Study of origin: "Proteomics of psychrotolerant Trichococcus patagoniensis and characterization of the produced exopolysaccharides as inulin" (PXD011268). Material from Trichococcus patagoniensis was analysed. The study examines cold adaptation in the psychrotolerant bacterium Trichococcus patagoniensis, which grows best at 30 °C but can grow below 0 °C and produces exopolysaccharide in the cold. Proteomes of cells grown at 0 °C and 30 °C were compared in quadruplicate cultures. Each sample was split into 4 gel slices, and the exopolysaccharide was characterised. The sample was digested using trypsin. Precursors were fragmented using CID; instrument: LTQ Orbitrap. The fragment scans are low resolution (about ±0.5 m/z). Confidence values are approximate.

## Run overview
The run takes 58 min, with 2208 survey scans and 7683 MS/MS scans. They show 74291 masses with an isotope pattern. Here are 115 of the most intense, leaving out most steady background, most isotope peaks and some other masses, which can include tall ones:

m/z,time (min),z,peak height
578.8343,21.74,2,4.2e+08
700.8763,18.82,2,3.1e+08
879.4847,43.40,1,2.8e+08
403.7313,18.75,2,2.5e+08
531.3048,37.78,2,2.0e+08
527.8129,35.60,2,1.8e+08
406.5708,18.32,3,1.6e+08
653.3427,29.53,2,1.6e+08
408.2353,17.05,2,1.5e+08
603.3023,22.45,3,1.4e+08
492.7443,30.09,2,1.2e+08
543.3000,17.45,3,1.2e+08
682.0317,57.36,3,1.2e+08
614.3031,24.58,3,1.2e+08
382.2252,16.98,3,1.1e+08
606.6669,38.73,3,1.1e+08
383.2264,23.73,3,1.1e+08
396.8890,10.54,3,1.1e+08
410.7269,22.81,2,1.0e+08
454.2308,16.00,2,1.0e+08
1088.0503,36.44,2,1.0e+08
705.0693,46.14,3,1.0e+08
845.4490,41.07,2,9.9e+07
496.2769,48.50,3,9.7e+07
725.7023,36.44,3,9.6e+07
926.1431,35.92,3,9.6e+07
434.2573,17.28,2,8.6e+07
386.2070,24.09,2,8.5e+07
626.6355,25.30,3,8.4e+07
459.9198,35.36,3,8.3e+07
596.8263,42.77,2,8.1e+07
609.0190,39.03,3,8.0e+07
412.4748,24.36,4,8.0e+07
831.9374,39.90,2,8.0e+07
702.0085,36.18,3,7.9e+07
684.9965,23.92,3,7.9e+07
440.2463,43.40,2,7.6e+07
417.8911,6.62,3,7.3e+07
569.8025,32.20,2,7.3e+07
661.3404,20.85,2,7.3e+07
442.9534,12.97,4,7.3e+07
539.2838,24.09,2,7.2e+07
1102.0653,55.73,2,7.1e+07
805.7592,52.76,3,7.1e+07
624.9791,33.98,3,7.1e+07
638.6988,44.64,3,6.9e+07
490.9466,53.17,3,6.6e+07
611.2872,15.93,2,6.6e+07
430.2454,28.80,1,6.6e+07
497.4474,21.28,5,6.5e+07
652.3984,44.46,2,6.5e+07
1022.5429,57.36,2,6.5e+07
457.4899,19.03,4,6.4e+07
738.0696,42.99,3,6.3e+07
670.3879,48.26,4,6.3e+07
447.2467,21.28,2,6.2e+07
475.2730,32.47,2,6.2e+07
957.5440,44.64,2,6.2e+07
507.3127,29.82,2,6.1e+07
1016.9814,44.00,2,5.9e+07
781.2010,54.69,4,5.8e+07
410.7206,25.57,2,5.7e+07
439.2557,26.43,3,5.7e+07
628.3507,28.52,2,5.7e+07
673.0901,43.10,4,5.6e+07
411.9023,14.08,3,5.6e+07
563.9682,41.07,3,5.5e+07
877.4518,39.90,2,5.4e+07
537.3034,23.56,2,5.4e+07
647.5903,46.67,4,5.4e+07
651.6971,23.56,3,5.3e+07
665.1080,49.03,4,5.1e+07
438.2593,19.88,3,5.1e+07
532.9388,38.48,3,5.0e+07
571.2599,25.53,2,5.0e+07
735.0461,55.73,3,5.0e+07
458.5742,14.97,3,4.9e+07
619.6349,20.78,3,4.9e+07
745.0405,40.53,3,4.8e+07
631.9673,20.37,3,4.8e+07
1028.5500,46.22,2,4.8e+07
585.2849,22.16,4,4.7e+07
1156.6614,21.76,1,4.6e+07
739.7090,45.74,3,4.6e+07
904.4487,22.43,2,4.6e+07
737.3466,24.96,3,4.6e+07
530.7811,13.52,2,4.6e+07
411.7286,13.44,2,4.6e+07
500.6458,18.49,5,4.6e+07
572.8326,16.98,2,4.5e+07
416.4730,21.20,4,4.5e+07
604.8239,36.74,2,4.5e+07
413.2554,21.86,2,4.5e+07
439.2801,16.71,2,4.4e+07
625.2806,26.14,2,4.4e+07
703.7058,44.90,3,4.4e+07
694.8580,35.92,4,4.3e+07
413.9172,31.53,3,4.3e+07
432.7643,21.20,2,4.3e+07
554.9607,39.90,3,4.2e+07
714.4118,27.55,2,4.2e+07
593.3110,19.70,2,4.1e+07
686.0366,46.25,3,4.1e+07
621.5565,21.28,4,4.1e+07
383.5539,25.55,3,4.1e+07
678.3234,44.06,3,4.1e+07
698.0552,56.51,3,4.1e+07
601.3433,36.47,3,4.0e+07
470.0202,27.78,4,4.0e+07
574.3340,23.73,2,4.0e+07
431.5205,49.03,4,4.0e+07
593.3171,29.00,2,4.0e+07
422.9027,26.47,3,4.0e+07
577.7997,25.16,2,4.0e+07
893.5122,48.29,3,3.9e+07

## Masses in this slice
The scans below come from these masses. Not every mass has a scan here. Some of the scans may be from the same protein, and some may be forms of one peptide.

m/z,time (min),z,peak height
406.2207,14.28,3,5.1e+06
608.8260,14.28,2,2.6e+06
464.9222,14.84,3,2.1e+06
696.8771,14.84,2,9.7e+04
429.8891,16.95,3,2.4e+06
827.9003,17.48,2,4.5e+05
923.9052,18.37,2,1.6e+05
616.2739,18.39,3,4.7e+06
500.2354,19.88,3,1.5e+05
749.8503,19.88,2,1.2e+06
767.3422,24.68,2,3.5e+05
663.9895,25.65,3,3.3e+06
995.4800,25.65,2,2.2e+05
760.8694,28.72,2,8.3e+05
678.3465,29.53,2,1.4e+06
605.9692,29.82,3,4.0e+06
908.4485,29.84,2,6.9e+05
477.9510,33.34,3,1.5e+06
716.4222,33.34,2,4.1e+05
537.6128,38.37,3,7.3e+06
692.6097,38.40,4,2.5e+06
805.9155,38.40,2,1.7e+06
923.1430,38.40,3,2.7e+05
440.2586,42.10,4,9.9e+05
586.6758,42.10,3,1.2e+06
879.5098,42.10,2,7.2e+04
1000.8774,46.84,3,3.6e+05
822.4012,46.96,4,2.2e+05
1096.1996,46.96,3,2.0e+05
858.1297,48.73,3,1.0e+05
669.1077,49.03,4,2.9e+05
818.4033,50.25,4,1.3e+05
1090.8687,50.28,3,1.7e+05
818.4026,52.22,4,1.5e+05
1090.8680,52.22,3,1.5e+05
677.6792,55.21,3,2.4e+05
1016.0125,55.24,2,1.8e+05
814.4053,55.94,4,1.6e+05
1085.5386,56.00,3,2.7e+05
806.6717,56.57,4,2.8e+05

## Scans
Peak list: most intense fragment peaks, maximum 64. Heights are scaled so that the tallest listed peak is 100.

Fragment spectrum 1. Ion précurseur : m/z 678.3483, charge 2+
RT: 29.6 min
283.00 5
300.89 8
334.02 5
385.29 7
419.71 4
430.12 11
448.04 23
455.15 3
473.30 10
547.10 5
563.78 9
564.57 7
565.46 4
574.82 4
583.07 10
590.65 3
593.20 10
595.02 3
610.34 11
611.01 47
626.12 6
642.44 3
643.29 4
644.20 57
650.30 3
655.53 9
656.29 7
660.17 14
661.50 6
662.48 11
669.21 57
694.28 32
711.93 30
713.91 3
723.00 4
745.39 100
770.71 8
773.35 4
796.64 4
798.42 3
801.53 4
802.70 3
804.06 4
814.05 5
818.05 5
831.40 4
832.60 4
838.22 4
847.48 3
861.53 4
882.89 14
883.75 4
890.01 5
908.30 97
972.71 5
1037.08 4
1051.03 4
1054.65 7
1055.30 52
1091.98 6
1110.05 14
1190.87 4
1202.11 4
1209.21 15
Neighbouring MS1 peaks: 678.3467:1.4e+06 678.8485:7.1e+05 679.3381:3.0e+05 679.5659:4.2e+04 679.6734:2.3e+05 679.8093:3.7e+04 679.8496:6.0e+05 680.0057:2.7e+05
Peak assignments: 547.10 [y5] | 644.20 [y6] | 745.39 [y7] | 908.30 [y8] | 1055.30 [y9] | 300.89 [b4] | 448.04 [b5] | 611.01 [b6] | 711.93 [b7] | 1110.05 [b11] | 1209.21 [b12] | 626.12 [y6-18] | 283.00 [b4-18] | 430.12 [b5-18] | 583.07 [a6] | 593.20 [b6-18 or y10^2+] | 669.21 [parent-18^2+]
ID: GGGEFYTPTSIVK (99%)
Protein: site-specific DNA-methyltransferase (adenine-specific) (C8U37_10867, A0A2T5IL33)

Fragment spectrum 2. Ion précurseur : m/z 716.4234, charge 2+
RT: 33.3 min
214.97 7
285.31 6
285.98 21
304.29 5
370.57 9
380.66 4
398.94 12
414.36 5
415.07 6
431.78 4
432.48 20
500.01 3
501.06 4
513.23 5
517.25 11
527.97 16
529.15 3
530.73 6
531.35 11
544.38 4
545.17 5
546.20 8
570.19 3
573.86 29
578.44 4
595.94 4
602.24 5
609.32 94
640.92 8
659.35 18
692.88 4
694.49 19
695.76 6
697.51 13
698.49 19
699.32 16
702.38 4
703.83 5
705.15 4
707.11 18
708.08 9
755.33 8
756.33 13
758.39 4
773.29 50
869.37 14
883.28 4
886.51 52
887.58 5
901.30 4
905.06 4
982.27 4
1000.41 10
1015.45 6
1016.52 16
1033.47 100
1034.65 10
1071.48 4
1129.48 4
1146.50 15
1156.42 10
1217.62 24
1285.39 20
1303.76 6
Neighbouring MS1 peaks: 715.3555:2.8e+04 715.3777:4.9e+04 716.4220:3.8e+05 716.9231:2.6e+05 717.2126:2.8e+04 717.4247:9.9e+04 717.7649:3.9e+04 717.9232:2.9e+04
Peak assignments: 531.35 [y4] | 773.29 [y6] | 886.51 [y7] | 1033.47 [y8] | 517.25 [y8^2+] | 1146.50 [y9] | 573.86 [y9^2+] | 1217.62 [y10] | 609.32 [y10^2+] | 214.97 [b2] | 285.98 [b3] | 398.94 [b4] | 546.20 [b5] | 901.30 [b8] | 1000.41 [b9] | 1156.42 [b10] | 1285.39 [b11] | 415.07 [y3-17] | 513.23 [y4-18] | 869.37 [y7-17] | 1015.45 [y8-18] | 1016.52 [y8-17] | 1129.48 [y9-17] | 883.28 [b8-18] | 659.35 [y5 or b6] | 755.33 [b7-18 or y6-18] | 756.33 [b7-17 or y6-17] | 707.11 [parent-18^2+] | 887.58 [y7 M+1] | 1034.65 [y8 M+1]
ID: TIAIFINQVREK (99%)
Protein: Protein RecA (recA, A0A2T5ILH1)

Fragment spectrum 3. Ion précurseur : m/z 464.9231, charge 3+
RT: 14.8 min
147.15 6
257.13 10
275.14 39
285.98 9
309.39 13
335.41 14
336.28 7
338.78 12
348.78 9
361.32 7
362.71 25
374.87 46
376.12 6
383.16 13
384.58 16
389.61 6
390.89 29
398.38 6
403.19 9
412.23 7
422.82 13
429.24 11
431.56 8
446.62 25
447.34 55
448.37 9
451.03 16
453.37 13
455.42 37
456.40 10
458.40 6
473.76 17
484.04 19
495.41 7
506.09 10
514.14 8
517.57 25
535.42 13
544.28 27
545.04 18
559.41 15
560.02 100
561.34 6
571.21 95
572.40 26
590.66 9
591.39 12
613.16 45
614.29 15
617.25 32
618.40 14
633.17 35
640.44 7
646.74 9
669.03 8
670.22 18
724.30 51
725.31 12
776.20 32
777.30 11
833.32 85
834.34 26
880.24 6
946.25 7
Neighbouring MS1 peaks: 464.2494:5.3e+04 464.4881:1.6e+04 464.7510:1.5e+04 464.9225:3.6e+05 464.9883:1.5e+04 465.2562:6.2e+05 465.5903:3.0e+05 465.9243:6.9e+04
Peak assignments: 147.15 [y1] | 275.14 [y2] | 447.34 [y4] | 617.25 [y6] | 309.39 [y6^2+] | 390.89 [y7^2+] | 455.42 [y8^2+] | 590.66 [y10^2+] | 640.44 [y11^2+] | 484.04 [b4] | 613.16 [b5] | 776.20 [b6] | 833.32 [b7] | 946.25 [b8] | 473.76 [b8^2+] | 257.13 [y2-18] | 560.02 [y5 or b10^2+] | 448.37 [y4 M+1] | 614.29 [b5 M+1] | 618.40 [y6 M+1] | 777.30 [b6 M+1] | 834.34 [b7 M+1]
ID: LVRDEYGIGDKK (99%)
Protein: Protein RecA (recA, A0A2T5ILH1)

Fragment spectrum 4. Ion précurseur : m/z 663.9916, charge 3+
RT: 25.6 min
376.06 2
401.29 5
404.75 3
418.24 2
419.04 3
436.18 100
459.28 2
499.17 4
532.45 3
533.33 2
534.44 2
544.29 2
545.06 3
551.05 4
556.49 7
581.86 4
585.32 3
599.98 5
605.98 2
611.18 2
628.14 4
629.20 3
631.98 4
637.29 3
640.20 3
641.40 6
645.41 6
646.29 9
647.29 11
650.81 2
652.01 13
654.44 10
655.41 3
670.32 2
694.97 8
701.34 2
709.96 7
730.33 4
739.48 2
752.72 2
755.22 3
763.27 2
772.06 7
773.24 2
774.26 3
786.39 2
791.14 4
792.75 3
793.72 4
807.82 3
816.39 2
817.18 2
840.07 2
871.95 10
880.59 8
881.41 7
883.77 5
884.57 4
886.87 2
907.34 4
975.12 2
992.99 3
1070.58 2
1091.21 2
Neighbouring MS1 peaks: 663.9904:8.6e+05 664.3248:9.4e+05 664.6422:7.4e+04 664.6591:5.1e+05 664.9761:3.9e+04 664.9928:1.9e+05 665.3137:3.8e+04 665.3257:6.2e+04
Peak assignments: 871.95 [b15^2+]
ID: LRPDSWELDSDTQAQTK (90%)
Protein: trans-2-enoyl-CoA reductase (NAD(+)) (C8U37_11826, A0A2T5IEH6)

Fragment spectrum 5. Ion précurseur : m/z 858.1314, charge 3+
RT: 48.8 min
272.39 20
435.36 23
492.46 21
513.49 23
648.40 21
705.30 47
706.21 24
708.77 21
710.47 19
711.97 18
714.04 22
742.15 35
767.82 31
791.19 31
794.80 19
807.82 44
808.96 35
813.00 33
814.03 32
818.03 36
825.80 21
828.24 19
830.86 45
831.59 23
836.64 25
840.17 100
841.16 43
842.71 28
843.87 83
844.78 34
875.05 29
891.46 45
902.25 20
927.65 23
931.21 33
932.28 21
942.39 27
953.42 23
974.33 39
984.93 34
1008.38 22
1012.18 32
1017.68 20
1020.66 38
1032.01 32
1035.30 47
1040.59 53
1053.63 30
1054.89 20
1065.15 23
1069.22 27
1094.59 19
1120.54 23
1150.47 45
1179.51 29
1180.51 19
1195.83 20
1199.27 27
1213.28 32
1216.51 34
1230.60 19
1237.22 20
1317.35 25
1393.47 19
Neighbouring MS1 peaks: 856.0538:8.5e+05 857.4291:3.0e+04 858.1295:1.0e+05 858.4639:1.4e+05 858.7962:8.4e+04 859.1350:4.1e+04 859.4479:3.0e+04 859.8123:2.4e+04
Peak assignments: 435.36 [y3] | 648.40 [y6] | 705.30 [y7] | 1216.51 [y12] | 1008.38 [y21^2+] | 1065.15 [y22^2+] | 1179.51 [y24^2+] | 1237.22 [y25^2+] | 842.71 [b17^2+] | 1032.01 [b22-18^2+] | 706.21 [y7 M+1]
ID: VDTQISTVPSGSLALDVALGVGGYPR (90%)
Protein: Protein RecA (recA, A0A2T5ILH1)

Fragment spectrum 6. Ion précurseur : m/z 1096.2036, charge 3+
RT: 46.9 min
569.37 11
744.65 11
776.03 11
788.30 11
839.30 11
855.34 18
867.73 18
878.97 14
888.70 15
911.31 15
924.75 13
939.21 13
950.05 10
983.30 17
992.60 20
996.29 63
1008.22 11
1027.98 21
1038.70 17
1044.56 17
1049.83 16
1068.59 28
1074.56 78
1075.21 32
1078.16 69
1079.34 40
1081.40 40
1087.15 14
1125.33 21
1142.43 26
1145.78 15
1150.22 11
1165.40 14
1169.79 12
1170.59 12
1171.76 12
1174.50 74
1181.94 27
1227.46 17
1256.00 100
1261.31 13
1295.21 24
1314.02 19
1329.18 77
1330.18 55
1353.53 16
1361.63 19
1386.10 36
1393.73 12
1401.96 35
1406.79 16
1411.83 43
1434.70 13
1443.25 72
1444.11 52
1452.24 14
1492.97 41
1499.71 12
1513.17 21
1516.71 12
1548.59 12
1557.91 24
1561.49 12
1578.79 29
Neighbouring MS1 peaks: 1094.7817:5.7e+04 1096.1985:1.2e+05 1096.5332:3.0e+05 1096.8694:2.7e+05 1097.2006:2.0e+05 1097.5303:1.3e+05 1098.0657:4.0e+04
Peak assignments: 839.30 [y15^2+] | 888.70 [y16^2+] | 1081.40 [y20^2+] | 1174.50 [y22^2+] | 1256.00 [y23^2+] | 1386.10 [y25^2+] | 1492.97 [y27^2+] | 1557.91 [y28^2+] | 939.21 [b8] | 1125.33 [b10] | 1142.43 [b21^2+] | 1361.63 [y12-17] | 911.31 [a8] | 996.29 [b9 or y18^2+]
ID: TAEVDIM[Oxidation]YGEGISQVGEIIDM[Oxidation]ASEKDIVNK (90%)
Protein: Protein RecA (recA, A0A2T5ILH1)

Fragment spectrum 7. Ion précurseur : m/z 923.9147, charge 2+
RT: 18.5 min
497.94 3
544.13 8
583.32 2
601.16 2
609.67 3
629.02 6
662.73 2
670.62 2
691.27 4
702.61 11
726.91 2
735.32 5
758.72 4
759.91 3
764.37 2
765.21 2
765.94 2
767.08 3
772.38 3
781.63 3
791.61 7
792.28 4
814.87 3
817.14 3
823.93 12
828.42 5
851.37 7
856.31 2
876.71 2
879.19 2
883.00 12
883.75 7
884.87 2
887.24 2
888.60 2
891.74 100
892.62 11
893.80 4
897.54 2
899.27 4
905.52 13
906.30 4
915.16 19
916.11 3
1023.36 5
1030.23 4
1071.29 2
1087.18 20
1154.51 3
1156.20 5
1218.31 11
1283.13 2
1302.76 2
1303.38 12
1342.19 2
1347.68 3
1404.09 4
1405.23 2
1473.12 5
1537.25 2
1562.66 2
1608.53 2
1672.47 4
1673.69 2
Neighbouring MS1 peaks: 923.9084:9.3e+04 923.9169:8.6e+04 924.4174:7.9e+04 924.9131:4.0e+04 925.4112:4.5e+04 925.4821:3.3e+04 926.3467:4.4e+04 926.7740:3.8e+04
Peak assignments: 544.13 [y5] | 691.27 [y6] | 1030.23 [y9] | 1087.18 [y10] | 1218.31 [y11] | 609.67 [y11^2+] | 702.61 [y13^2+] | 767.08 [y14^2+] | 823.93 [y15^2+] | 629.02 [b6] | 817.14 [b8] | 1156.20 [b11] | 1303.38 [b12] | 1672.47 [b16]
ID: AEIEGEMGDSHM[Oxidation]GLQAR (99%)
Protein: Protein RecA (recA, A0A2T5ILH1)

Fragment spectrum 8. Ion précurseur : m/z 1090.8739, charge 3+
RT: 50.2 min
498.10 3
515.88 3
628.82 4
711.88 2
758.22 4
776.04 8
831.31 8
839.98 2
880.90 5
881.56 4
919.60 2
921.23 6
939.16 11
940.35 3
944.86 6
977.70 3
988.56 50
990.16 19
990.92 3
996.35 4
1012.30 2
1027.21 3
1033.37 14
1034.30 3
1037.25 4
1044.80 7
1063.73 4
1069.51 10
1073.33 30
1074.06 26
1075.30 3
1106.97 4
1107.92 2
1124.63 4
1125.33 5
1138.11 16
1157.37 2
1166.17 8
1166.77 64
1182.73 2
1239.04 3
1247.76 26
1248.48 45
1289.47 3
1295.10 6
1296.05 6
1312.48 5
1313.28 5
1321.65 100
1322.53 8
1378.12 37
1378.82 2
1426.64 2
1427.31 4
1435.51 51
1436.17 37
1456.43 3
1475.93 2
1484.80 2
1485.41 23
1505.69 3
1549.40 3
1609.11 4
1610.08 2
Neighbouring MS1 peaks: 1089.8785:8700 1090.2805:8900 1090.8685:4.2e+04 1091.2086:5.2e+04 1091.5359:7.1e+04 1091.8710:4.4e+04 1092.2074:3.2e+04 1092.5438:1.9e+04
Against scan 6, this peptide measures about 15.99 Da lighter. Recurring here: scan 6's b8. Shifted by that mass, divided by the ion's charge: scan 6's y15^2+ to 831.31, y16^2+ to 880.90, y20^2+ to 1073.33, y22^2+ to 1166.77, y23^2+ to 1248.48.
Peak assignments: 831.31 [y15^2+] | 880.90 [y16^2+] | 944.86 [y17^2+] | 988.56 [y18^2+] | 1044.80 [y19^2+] | 1073.33 [y20^2+] | 1138.11 [y21^2+] | 1166.77 [y22^2+] | 1248.48 [y23^2+] | 1321.65 [y24^2+] | 1378.12 [y25^2+] | 1435.51 [y26^2+] | 1485.41 [y27^2+] | 1033.37 [y28^3+] | 515.88 [b5] | 776.04 [b7] | 939.16 [b8] | 996.35 [b9] | 1505.69 [b28^2+] | 921.23 [b8-18] | 940.35 [b8 M+1]
ID: TAEVDIM[Oxidation]YGEGISQVGEIIDMASEKDIVNK (99%)
Protein: Protein RecA (recA, A0A2T5ILH1)

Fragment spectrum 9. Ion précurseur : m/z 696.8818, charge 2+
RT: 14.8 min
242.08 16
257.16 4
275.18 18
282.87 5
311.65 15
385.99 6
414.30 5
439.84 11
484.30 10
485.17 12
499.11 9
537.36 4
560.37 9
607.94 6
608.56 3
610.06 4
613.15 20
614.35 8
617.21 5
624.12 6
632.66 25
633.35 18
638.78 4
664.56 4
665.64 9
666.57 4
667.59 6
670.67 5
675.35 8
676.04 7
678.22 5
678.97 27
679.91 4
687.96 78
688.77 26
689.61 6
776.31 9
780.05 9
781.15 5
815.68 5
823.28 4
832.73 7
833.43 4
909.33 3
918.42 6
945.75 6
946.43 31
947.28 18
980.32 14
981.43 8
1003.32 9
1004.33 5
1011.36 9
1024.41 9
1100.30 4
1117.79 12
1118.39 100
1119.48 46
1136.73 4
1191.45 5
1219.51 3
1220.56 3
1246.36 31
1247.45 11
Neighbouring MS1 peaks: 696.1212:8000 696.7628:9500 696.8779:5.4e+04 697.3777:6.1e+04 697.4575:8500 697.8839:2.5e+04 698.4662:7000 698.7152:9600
The same neutral mass as scan 3, at another charge and at about the same time. The peaks in common include that scan's b4, b5, b6, b7, b8, y2 and y6.
Peak assignments: 275.18 [y2] | 560.37 [y5] | 617.21 [y6] | 780.05 [y7] | 909.33 [y8] | 1024.41 [y9] | 484.30 [b4] | 613.15 [b5] | 776.31 [b6] | 833.43 [b7] | 946.43 [b8] | 1003.32 [b9] | 1118.39 [b10] | 1246.36 [b11] | 257.16 [y2-18] | 1100.30 [b10-18] | 918.42 [a8] | 687.96 [parent-18^2+] | 781.15 [y7 M+1] | 947.28 [b8 M+1] | 1004.33 [b9 M+1] | 1119.48 [b10 M+1] | 1247.45 [b11 M+1]
ID: LVRDEYGIGDKK (99%)
Protein: Protein RecA (recA, A0A2T5ILH1)

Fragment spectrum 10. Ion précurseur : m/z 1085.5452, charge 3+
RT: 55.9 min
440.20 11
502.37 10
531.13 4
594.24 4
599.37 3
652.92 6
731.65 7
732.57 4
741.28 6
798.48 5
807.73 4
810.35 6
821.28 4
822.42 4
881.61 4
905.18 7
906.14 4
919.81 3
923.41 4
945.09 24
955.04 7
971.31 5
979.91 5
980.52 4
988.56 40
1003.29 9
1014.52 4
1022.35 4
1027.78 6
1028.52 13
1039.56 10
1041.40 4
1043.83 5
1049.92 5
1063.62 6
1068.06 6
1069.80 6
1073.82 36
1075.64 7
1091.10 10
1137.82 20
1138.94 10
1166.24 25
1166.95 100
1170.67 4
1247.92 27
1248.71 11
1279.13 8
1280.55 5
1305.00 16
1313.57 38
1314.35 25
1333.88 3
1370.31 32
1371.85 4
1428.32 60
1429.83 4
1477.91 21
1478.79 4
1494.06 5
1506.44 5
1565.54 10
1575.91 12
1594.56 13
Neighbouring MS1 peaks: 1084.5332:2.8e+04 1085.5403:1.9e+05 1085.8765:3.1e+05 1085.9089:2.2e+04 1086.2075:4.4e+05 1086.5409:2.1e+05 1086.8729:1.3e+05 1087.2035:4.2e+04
Against scan 8, this peptide measures about 15.99 Da lighter. Shared peaks include scan 8's y17^2+, y18^2+, y20^2+, y21^2+ and y22^2+. Moved by the same mass, divided by the ion's charge: scan 8's b8 to 923.41, y24^2+ to 1313.57, y25^2+ to 1370.31.
Peak assignments: 1003.29 [y9] | 502.37 [y9^2+] | 945.09 [y17^2+] | 988.56 [y18^2+] | 1073.82 [y20^2+] | 1137.82 [y21^2+] | 1166.95 [y22^2+] | 1247.92 [y23^2+] | 1313.57 [y24^2+] | 1370.31 [y25^2+] | 923.41 [b8] | 1166.24 [b11] | 1333.88 [b25^2+] | 905.18 [b8-18] | 1091.10 [b10-18] | 1305.00 [y24-17^2+ or y24-18^2+] | 906.14 [b8-18 M+1]
ID: TAEVDIMYGEGISQVGEIIDMASEKDIVNK (90%)
Protein: Protein RecA (recA, A0A2T5ILH1)

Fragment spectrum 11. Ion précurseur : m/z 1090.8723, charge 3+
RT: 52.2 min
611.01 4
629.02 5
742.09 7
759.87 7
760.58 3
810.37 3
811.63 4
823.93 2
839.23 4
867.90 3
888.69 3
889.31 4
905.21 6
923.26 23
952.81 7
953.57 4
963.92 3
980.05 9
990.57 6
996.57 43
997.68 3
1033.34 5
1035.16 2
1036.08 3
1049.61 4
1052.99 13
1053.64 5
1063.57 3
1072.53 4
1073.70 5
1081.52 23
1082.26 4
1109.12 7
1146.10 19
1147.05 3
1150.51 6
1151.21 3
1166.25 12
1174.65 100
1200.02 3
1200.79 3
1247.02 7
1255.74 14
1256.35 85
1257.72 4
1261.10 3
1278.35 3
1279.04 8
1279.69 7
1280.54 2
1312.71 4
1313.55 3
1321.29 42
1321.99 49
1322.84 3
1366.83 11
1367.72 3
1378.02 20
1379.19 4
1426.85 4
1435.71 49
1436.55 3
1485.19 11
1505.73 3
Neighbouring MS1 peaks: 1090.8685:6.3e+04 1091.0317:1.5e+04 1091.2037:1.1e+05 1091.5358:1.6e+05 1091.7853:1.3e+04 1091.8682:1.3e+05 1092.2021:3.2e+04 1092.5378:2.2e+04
Same precursor as scan 8, but 2 min later. A modification may sit on another residue here, which would move the fragments between the two sites. Shared peaks include that scan's b28^2+, y24^2+, y25^2+, y26^2+ and y27^2+.
Peak assignments: 839.23 [y15^2+] | 888.69 [y16^2+] | 952.81 [y17^2+] | 996.57 [y18^2+] | 1052.99 [y19^2+] | 1081.52 [y20^2+] | 1146.10 [y21^2+] | 1174.65 [y22^2+] | 1256.35 [y23^2+] | 1321.99 [y24^2+] | 1378.02 [y25^2+] | 1435.71 [y26^2+] | 1485.19 [y27^2+] | 629.02 [b6] | 923.26 [b8] | 980.05 [b9] | 1109.12 [b10] | 1166.25 [b11] | 1505.73 [b28^2+] | 742.09 [b7-18] | 905.21 [b8-18]
ID: TAEVDIMYGEGISQVGEIIDM[Oxidation]ASEKDIVNK (99%)
Protein: Protein RecA (recA, A0A2T5ILH1)

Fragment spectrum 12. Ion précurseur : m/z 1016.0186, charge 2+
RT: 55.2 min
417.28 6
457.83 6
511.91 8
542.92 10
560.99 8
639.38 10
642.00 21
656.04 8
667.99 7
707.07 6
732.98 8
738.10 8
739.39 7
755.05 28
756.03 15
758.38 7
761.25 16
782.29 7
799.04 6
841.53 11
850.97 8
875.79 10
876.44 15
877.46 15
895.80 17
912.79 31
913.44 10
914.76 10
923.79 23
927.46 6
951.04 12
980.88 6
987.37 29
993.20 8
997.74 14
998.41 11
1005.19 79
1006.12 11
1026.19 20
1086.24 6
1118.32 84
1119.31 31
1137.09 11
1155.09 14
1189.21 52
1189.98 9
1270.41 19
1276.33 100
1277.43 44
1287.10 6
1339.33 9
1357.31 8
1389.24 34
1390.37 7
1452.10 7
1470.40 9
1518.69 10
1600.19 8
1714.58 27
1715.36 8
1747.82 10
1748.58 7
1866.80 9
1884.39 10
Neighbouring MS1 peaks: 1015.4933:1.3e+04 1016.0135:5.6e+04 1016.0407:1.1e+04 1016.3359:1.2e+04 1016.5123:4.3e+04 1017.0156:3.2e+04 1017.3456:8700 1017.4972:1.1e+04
Peak assignments: 560.99 [y5] | 761.25 [y7] | 876.44 [y8] | 1005.19 [y9] | 1118.32 [y10] | 1189.21 [y11] | 1276.33 [y12] | 1389.24 [y13] | 1518.69 [y14] | 923.79 [y17^2+] | 642.00 [b6] | 755.05 [b7] | 1026.19 [b10] | 1155.09 [b11] | 1270.41 [b12] | 1357.31 [b13] | 1470.40 [b14] | 1714.58 [b16] | 542.92 [y5-18] | 656.04 [y6-18] | 914.76 [y17-18^2+] | 738.10 [b7-17] | 1339.33 [b13-18] | 1866.80 [b18-18] | 756.03 [b7 M+1] | 1006.12 [y9 M+1] | 1119.31 [y10 M+1] | 1277.43 [y12 M+1] | 1390.37 [y13 M+1]
ID: IAVNDELSAIEDSIEDGLK (99%)
Protein: Ribosomal RNA small subunit methyltransferase H (rsmH, A0A2T5IR35)

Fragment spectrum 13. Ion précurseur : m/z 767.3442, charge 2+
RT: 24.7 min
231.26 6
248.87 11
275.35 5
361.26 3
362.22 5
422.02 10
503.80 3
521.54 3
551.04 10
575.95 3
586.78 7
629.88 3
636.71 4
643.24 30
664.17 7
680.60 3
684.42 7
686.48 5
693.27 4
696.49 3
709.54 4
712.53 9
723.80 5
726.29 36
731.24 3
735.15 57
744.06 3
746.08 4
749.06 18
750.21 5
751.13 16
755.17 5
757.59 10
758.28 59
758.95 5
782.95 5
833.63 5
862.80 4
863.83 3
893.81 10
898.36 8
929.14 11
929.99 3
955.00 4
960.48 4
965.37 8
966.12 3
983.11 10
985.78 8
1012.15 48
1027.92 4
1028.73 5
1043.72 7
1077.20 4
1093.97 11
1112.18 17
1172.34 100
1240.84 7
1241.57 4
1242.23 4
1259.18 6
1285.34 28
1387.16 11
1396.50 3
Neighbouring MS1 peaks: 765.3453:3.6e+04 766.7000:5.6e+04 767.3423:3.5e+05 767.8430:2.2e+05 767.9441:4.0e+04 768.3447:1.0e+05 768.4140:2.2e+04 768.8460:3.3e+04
Peak assignments: 422.02 [y4] | 551.04 [y5] | 664.17 [y6] | 751.13 [y7] | 1012.15 [y9] | 1172.34 [y10] | 1285.34 [y11] | 643.24 [y11^2+] | 248.87 [b2] | 782.95 [b6] | 983.11 [b8] | 1112.18 [b9] | 1259.18 [b10] | 1242.23 [b10-17] | 758.28 [parent-18^2+]
ID: M[Oxidation]TIC[Carbamidomethyl]NM[Oxidation]SIEFGAK (99%)
Protein: 3-isopropylmalate dehydratase large subunit (leuC, A0A2T5IAZ2)

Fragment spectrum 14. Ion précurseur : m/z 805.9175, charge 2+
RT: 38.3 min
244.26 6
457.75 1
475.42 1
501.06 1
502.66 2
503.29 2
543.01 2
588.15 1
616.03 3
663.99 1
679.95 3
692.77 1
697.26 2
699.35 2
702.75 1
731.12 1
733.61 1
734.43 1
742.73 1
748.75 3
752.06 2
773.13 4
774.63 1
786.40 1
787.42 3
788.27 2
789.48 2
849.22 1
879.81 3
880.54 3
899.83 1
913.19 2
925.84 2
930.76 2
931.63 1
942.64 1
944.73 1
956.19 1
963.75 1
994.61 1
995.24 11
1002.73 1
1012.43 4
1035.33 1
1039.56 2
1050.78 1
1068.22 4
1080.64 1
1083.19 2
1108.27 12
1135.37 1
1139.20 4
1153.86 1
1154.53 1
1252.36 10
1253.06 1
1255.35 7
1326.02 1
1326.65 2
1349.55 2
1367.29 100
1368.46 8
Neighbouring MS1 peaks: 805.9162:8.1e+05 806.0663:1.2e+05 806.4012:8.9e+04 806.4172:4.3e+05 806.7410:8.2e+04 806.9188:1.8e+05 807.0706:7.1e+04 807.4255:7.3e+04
Peak assignments: 543.01 [y5] | 679.95 [y6] | 995.24 [y9] | 1108.27 [y10] | 1255.35 [y11] | 748.75 [y14^2+] | 616.03 [b7] | 1068.22 [b11] | 1139.20 [b12] | 1252.36 [b13] | 1367.29 [b14] | 913.19 [b10-18] | 1349.55 [b14-18] | 1368.46 [b14 M+1]
ID: GGVAAFIDAEHALDPK (99%)
Protein: Protein RecA (recA, A0A2T5ILH1)

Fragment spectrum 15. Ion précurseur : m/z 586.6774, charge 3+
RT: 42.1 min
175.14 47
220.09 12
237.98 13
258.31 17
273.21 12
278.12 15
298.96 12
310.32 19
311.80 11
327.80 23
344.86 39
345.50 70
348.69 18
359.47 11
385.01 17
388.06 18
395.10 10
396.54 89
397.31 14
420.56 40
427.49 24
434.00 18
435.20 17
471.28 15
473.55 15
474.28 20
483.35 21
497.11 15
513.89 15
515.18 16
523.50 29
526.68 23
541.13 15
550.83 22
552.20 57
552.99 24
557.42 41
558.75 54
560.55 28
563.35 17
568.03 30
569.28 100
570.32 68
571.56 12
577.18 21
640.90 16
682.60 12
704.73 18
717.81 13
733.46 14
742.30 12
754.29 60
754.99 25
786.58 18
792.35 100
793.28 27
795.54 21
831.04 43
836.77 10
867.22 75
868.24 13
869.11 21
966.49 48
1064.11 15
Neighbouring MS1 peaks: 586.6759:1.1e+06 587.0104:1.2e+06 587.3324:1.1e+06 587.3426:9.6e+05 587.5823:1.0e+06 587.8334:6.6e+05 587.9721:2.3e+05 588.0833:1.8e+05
Peak assignments: 792.35 [y8] | 396.54 [y8^2+] | 541.13 [y16^3+] | 867.22 [b8] | 434.00 [b8^2+] | 966.49 [b9] | 560.55 [y11^2+ or b11^2+] | 754.29 [b7 or y15^2+] | 793.28 [y8 M+1] | 868.24 [b8 M+1]
ID: HIFAIGDIVPGVALAHK (85%)
Protein: Dihydrolipoyl dehydrogenase (C8U37_101220, A0A2T5IRC5)

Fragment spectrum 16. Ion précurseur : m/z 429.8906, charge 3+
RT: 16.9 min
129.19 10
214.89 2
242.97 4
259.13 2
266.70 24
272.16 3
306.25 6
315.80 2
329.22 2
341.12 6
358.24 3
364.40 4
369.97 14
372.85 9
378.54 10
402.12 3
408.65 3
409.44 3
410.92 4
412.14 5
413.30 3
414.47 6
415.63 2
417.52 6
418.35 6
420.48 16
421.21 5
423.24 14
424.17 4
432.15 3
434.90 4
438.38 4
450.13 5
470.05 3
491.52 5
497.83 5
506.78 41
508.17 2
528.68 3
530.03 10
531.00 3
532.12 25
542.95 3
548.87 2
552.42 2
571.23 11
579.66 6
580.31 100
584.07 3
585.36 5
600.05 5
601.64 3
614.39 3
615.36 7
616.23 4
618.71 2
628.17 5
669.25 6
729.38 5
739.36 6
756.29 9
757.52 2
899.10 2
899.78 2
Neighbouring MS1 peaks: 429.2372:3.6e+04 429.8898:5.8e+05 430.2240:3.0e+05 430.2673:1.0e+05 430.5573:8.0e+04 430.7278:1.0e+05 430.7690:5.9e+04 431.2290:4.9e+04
Peak assignments: 532.12 [y4] | 669.25 [y5] | 450.13 [y7^2+] | 506.78 [y8^2+] | 580.31 [y9^2+] | 756.29 [b6] | 378.54 [b6^2+] | 571.23 [y9-18^2+] | 266.70 [y4^2+ or y6^3+] | 369.97 [b6-18^2+ or b6-17^2+]
ID: KFLTEHPEMR (99%)
Protein: Protein RecA (recA, A0A2T5ILH1)

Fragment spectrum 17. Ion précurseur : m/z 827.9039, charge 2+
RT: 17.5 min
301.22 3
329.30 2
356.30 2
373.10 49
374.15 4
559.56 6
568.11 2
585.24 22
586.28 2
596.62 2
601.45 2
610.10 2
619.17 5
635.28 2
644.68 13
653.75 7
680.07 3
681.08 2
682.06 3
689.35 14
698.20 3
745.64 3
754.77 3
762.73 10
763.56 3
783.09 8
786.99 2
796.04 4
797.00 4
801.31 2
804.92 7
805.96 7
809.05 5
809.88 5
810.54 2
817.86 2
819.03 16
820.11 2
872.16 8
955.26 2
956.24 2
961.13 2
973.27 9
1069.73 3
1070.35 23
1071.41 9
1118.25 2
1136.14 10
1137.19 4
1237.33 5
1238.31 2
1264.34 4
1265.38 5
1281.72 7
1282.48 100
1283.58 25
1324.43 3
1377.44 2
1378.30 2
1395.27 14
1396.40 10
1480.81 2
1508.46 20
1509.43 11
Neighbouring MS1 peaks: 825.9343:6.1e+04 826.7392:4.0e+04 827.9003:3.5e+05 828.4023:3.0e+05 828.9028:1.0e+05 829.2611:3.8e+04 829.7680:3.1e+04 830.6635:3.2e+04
Peak assignments: 682.06 [y6] | 783.09 [y7] | 1070.35 [y10] | 1282.48 [y12] | 373.10 [b3] | 585.24 [b5] | 872.16 [b8] | 973.27 [b9] | 1136.14 [b10] | 1237.33 [b11] | 1324.43 [b12] | 1395.27 [b13] | 1508.46 [b14] | 1264.34 [y12-18] | 1265.38 [y12-17] | 568.11 [b5-17] | 955.26 [b9-18] | 1118.25 [b10-18] | 1377.44 [b13-18] | 1378.30 [b13-17] | 689.35 [b13-18^2+] | 819.03 [parent-18^2+] | 374.15 [b3 M+1] | 586.28 [b5 M+1] | 1071.41 [y10 M+1] | 1137.19 [b10 M+1] | 1238.31 [b11 M+1] | 1283.58 [y12 M+1] | 1396.40 [b13 M+1] | 1509.43 [b14 M+1]
ID: RTDPDTGETYTSAIK (99%)
Protein: trans-2-enoyl-CoA reductase (NAD(+)) (C8U37_11826, A0A2T5IEH6)

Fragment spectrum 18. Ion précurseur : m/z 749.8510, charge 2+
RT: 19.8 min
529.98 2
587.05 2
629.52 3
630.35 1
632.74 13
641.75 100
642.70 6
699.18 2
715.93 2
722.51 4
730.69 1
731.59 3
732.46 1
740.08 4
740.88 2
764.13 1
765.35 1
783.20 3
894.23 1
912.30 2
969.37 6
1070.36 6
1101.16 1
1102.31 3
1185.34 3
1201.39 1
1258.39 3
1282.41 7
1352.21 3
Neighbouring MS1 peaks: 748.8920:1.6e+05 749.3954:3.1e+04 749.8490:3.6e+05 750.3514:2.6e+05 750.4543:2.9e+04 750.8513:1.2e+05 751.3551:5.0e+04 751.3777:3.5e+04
Compared with scan 17, this peptide measures about 156.11 Da lighter. Recurring here: scan 17's y7, y10 and y12. Moved by the same mass: scan 17's b8 to 715.93 (b7 here).
Peak assignments: 783.20 [y7] | 912.30 [y8] | 969.37 [y9] | 1070.36 [y10] | 1185.34 [y11] | 1282.41 [y12] | 641.75 [y12^2+] | 529.98 [b5] | 587.05 [b6] | 715.93 [b7] | 894.23 [y8-18] | 632.74 [y12-18^2+]
ID: TDPDTGETYTSAIK (99%)
Protein: trans-2-enoyl-CoA reductase (NAD(+)) (C8U37_11826, A0A2T5IEH6)

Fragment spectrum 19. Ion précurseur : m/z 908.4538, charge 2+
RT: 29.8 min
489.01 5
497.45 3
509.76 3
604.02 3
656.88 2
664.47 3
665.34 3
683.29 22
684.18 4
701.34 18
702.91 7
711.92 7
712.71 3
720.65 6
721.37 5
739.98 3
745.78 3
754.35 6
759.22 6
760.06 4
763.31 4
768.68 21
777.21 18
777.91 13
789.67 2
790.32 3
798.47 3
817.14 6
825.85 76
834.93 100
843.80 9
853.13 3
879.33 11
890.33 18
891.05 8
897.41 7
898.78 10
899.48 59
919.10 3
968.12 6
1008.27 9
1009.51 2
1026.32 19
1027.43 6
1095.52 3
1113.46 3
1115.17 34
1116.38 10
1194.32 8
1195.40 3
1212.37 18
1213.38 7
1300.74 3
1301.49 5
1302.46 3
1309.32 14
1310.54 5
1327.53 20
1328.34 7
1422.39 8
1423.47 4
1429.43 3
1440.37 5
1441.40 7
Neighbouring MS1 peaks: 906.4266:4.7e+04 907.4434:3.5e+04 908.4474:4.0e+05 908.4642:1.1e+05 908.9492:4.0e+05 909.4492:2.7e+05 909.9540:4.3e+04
Peak assignments: 489.01 [y4] | 604.02 [y5] | 790.32 [y7] | 1115.17 [y10] | 1301.49 [y12] | 1429.43 [y13] | 843.80 [y15^2+] | 701.34 [b6] | 897.41 [b8] | 1026.32 [b9] | 1113.46 [b10] | 1212.37 [b11] | 1327.53 [b12] | 777.21 [b14^2+] | 683.29 [b6-18] | 879.33 [b8-18] | 1008.27 [b9-18] | 1095.52 [b10-18] | 1309.32 [b12-18] | 825.85 [b15-18^2+] | 834.93 [b15^2+ or y15-18^2+] | 899.48 [parent-18^2+] | 1027.43 [b9 M+1] | 1213.38 [b11 M+1] | 1302.46 [y12 M+1] | 1328.34 [b12 M+1]
ID: EKEKGEPVESVDLLDE (99%)
Protein: Protein RecA (recA, A0A2T5ILH1)

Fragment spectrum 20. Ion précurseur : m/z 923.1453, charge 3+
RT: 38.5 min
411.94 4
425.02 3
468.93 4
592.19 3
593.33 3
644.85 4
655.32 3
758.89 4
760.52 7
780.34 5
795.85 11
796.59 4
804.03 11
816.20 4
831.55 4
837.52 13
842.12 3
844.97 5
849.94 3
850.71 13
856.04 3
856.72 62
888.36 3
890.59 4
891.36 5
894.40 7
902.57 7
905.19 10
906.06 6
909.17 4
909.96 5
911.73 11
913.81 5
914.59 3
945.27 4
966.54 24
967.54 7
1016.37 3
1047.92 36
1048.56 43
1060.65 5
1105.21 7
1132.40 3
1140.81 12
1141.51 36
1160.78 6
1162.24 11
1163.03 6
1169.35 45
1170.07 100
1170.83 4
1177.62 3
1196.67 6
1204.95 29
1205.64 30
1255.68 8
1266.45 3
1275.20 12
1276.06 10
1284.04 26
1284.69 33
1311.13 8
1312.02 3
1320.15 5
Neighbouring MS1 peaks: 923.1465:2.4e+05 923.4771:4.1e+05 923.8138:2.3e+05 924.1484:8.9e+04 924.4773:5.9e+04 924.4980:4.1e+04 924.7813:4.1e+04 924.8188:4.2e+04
Peak assignments: 760.52 [y13^2+] | 795.85 [y14^2+] | 966.54 [y17^2+] | 1047.92 [y18^2+] | 1141.51 [y19^2+] | 1170.07 [y20^2+] | 1204.95 [y21^2+] | 804.03 [y21^3+] | 1255.68 [y22^2+] | 837.52 [y22^3+] | 1284.04 [y23^2+] | 856.72 [y23^3+] | 1177.62 [b11] | 911.73 [b17^2+] | 1105.21 [b20^2+] | 1311.13 [b24^2+] | 655.32 [b7-18]
ID: SLGTAGWYNNIAFREAAEKEDLIAK (99%)
Protein: trans-2-enoyl-CoA reductase (NAD(+)) (C8U37_11826, A0A2T5IEH6)

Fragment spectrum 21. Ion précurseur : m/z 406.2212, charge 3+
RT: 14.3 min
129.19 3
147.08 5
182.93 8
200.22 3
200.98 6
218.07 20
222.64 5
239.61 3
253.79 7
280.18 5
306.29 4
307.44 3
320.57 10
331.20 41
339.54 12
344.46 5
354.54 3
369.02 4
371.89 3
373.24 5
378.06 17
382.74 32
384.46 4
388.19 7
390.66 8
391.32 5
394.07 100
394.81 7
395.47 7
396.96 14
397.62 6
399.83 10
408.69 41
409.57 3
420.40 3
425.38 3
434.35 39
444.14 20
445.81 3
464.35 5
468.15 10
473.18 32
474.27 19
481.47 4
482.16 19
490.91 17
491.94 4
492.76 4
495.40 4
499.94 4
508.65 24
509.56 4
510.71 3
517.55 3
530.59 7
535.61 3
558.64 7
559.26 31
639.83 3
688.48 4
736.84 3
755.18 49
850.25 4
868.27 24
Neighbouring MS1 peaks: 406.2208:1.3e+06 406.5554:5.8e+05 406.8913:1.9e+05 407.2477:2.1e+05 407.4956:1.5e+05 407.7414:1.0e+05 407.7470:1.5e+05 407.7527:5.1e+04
Peak assignments: 147.08 [y1] | 218.07 [y2] | 331.20 [y3] | 559.26 [y5] | 280.18 [y5^2+] | 408.69 [y7^2+] | 473.18 [y8^2+] | 508.65 [y9^2+] | 339.54 [y9^3+] | 399.83 [y7-18^2+] | 320.57 [b6-18^2+] | 378.06 [b7-18^2+] | 868.27 [b8-18] | 444.14 [y4 or b8^2+]
ID: EAAEKEDLIAK (99%)
Protein: trans-2-enoyl-CoA reductase (NAD(+)) (C8U37_11826, A0A2T5IEH6)

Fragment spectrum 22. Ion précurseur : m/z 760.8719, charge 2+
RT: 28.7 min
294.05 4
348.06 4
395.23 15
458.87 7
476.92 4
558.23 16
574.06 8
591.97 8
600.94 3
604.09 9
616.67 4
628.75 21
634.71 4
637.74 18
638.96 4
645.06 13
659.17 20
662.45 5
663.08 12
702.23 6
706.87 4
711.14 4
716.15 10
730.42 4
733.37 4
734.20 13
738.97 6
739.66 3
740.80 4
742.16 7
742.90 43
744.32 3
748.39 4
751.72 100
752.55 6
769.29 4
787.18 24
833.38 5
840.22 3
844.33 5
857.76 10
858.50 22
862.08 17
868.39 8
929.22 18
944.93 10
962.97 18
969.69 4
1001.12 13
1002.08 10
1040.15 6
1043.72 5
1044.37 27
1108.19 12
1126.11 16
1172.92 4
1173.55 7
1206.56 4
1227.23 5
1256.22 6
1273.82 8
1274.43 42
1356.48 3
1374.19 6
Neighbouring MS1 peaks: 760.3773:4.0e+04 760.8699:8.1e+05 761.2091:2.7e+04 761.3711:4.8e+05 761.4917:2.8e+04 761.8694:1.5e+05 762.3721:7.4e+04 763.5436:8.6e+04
Peak assignments: 294.05 [y2] | 395.23 [y3] | 558.23 [y4] | 659.17 [y5] | 787.18 [y6] | 858.50 [y7] | 929.22 [y8] | 1044.37 [y9] | 1173.55 [y10] | 1274.43 [y11] | 637.74 [y11^2+] | 711.14 [y12^2+] | 348.06 [b3] | 476.92 [b4] | 591.97 [b5] | 663.08 [b6] | 734.20 [b7] | 862.08 [b8] | 1126.11 [b10] | 1227.23 [b11] | 769.29 [y6-18] | 840.22 [y7-18] | 628.75 [y11-18^2+] | 574.06 [b5-18] | 645.06 [b6-18] | 716.15 [b7-18] | 844.33 [b8-18] | 1108.19 [b10-18] | 1356.48 [b12-18] | 751.72 [parent-18^2+]
ID: VFTEDAAQTYTFK (99%)
Protein: Dihydrolipoyl dehydrogenase (C8U37_101220, A0A2T5IRC5)

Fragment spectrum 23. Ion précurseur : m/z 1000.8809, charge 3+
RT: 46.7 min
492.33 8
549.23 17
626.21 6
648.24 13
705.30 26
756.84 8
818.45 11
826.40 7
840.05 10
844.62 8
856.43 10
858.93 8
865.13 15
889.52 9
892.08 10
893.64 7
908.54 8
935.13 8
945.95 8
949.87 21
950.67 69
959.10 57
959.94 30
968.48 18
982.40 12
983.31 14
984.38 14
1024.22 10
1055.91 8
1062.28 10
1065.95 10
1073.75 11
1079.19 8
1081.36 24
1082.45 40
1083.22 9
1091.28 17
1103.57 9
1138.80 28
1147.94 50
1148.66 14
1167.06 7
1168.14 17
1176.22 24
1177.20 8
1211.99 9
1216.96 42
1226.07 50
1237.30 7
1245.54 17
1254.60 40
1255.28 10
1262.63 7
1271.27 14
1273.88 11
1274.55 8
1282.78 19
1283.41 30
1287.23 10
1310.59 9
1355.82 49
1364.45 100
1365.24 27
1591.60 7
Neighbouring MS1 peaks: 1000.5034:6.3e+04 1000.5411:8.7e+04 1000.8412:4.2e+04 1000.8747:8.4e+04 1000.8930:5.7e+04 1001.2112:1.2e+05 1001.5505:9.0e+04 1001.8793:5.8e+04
Peak assignments: 492.33 [y4] | 549.23 [y5] | 648.24 [y6] | 705.30 [y7] | 818.45 [y8] | 889.52 [y9] | 1103.57 [y11] | 865.13 [y18^2+] | 1237.30 [y25^2+] | 984.38 [b9] | 756.84 [b15^2+] | 1147.94 [b23^2+] | 1226.07 [b25^2+] | 1254.60 [b26^2+] | 1283.41 [b27^2+] | 1364.45 [b28^2+] | 1082.45 [b22-18^2+] | 1355.82 [b28-18^2+] | 1216.96 [y12 or b25-18^2+]
ID: LGEKVDTQISTVPSGSLALDVALGVGGYPR selected as M+1 (99%)
Protein: Protein RecA (recA, A0A2T5ILH1)

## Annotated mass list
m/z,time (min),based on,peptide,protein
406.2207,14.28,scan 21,EAAEKEDLIAK,trans-2-enoyl-CoA reductase (NAD(+)) (A0A2T5IEH6)
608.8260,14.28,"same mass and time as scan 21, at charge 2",EAAEKEDLIAK,trans-2-enoyl-CoA reductase (NAD(+)) (A0A2T5IEH6)
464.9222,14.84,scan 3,LVRDEYGIGDKK,recA
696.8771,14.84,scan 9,LVRDEYGIGDKK,recA
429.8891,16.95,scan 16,KFLTEHPEMR,recA
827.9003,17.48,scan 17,RTDPDTGETYTSAIK,trans-2-enoyl-CoA reductase (NAD(+)) (A0A2T5IEH6)
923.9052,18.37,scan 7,AEIEGEMGDSHM[Oxidation]GLQAR,recA
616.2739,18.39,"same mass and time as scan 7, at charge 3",AEIEGEMGDSHM[Oxidation]GLQAR,recA
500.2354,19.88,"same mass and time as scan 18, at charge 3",TDPDTGETYTSAIK,trans-2-enoyl-CoA reductase (NAD(+)) (A0A2T5IEH6)
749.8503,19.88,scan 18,TDPDTGETYTSAIK,trans-2-enoyl-CoA reductase (NAD(+)) (A0A2T5IEH6)
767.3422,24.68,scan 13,M[Oxidation]TIC[Carbamidomethyl]NM[Oxidation]SIEFGAK,leuC
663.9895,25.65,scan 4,LRPDSWELDSDTQAQTK,trans-2-enoyl-CoA reductase (NAD(+)) (A0A2T5IEH6)
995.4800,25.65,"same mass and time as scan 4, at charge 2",LRPDSWELDSDTQAQTK,trans-2-enoyl-CoA reductase (NAD(+)) (A0A2T5IEH6)
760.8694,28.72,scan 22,VFTEDAAQTYTFK,Dihydrolipoyl dehydrogenase (A0A2T5IRC5)
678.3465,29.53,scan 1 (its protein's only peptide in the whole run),GGGEFYTPTSIVK,site-specific DNA-methyltransferase (adenine-specific) (A0A2T5IL33) (rests on one peptide)
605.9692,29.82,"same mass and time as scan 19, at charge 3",EKEKGEPVESVDLLDE,recA
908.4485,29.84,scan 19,EKEKGEPVESVDLLDE,recA
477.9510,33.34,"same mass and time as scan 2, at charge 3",TIAIFINQVREK,recA
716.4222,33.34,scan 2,TIAIFINQVREK,recA
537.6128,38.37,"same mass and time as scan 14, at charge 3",GGVAAFIDAEHALDPK,recA
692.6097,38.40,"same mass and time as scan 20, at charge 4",SLGTAGWYNNIAFREAAEKEDLIAK,trans-2-enoyl-CoA reductase (NAD(+)) (A0A2T5IEH6)
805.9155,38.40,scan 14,GGVAAFIDAEHALDPK,recA
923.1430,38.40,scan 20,SLGTAGWYNNIAFREAAEKEDLIAK,trans-2-enoyl-CoA reductase (NAD(+)) (A0A2T5IEH6)
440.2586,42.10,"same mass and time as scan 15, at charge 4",HIFAIGDIVPGVALAHK,Dihydrolipoyl dehydrogenase (A0A2T5IRC5)
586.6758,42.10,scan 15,HIFAIGDIVPGVALAHK,Dihydrolipoyl dehydrogenase (A0A2T5IRC5)
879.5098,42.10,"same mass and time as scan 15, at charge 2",HIFAIGDIVPGVALAHK,Dihydrolipoyl dehydrogenase (A0A2T5IRC5)
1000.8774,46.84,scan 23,LGEKVDTQISTVPSGSLALDVALGVGGYPR selected as M+1,recA
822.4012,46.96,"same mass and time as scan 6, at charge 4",TAEVDIM[Oxidation]YGEGISQVGEIIDM[Oxidation]ASEKDIVNK,recA
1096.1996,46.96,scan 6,TAEVDIM[Oxidation]YGEGISQVGEIIDM[Oxidation]ASEKDIVNK,recA
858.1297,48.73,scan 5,VDTQISTVPSGSLALDVALGVGGYPR,recA
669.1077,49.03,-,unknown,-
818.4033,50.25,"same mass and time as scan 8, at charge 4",TAEVDIM[Oxidation]YGEGISQVGEIIDMASEKDIVNK,recA
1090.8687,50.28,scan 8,TAEVDIM[Oxidation]YGEGISQVGEIIDMASEKDIVNK,recA
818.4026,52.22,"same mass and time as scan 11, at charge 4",TAEVDIMYGEGISQVGEIIDM[Oxidation]ASEKDIVNK,recA
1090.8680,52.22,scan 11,TAEVDIMYGEGISQVGEIIDM[Oxidation]ASEKDIVNK,recA
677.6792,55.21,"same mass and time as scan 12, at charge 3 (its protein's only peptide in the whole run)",IAVNDELSAIEDSIEDGLK,rsmH (rests on one peptide)
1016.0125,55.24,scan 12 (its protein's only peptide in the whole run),IAVNDELSAIEDSIEDGLK,rsmH (rests on one peptide)
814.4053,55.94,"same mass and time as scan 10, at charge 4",TAEVDIMYGEGISQVGEIIDMASEKDIVNK,recA
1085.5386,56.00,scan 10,TAEVDIMYGEGISQVGEIIDMASEKDIVNK,recA
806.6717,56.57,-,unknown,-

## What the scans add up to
- Scans 2, 3, 5, 6, 7, 8, 9, 10, 11, 14, 16, 19 and 23: 9 peptides of Protein RecA (recA, A0A2T5ILH1). These scans cover residues 31-60, 89-104, 155-171, 189-200, 259-288, 309-318, 324-335 and 341-356 of its 356 residues.
- Scans 4, 17, 18, 20 and 21: 5 peptides of trans-2-enoyl-CoA reductase (NAD(+)) (C8U37_11826, A0A2T5IEH6). These scans cover residues 83-107, 146-160 and 331-347 of its 398 residues.
- Scans 15 and 22: 2 peptides of Dihydrolipoyl dehydrogenase (C8U37_101220, A0A2T5IRC5). These scans cover residues 130-142 and 309-325 of its 468 residues.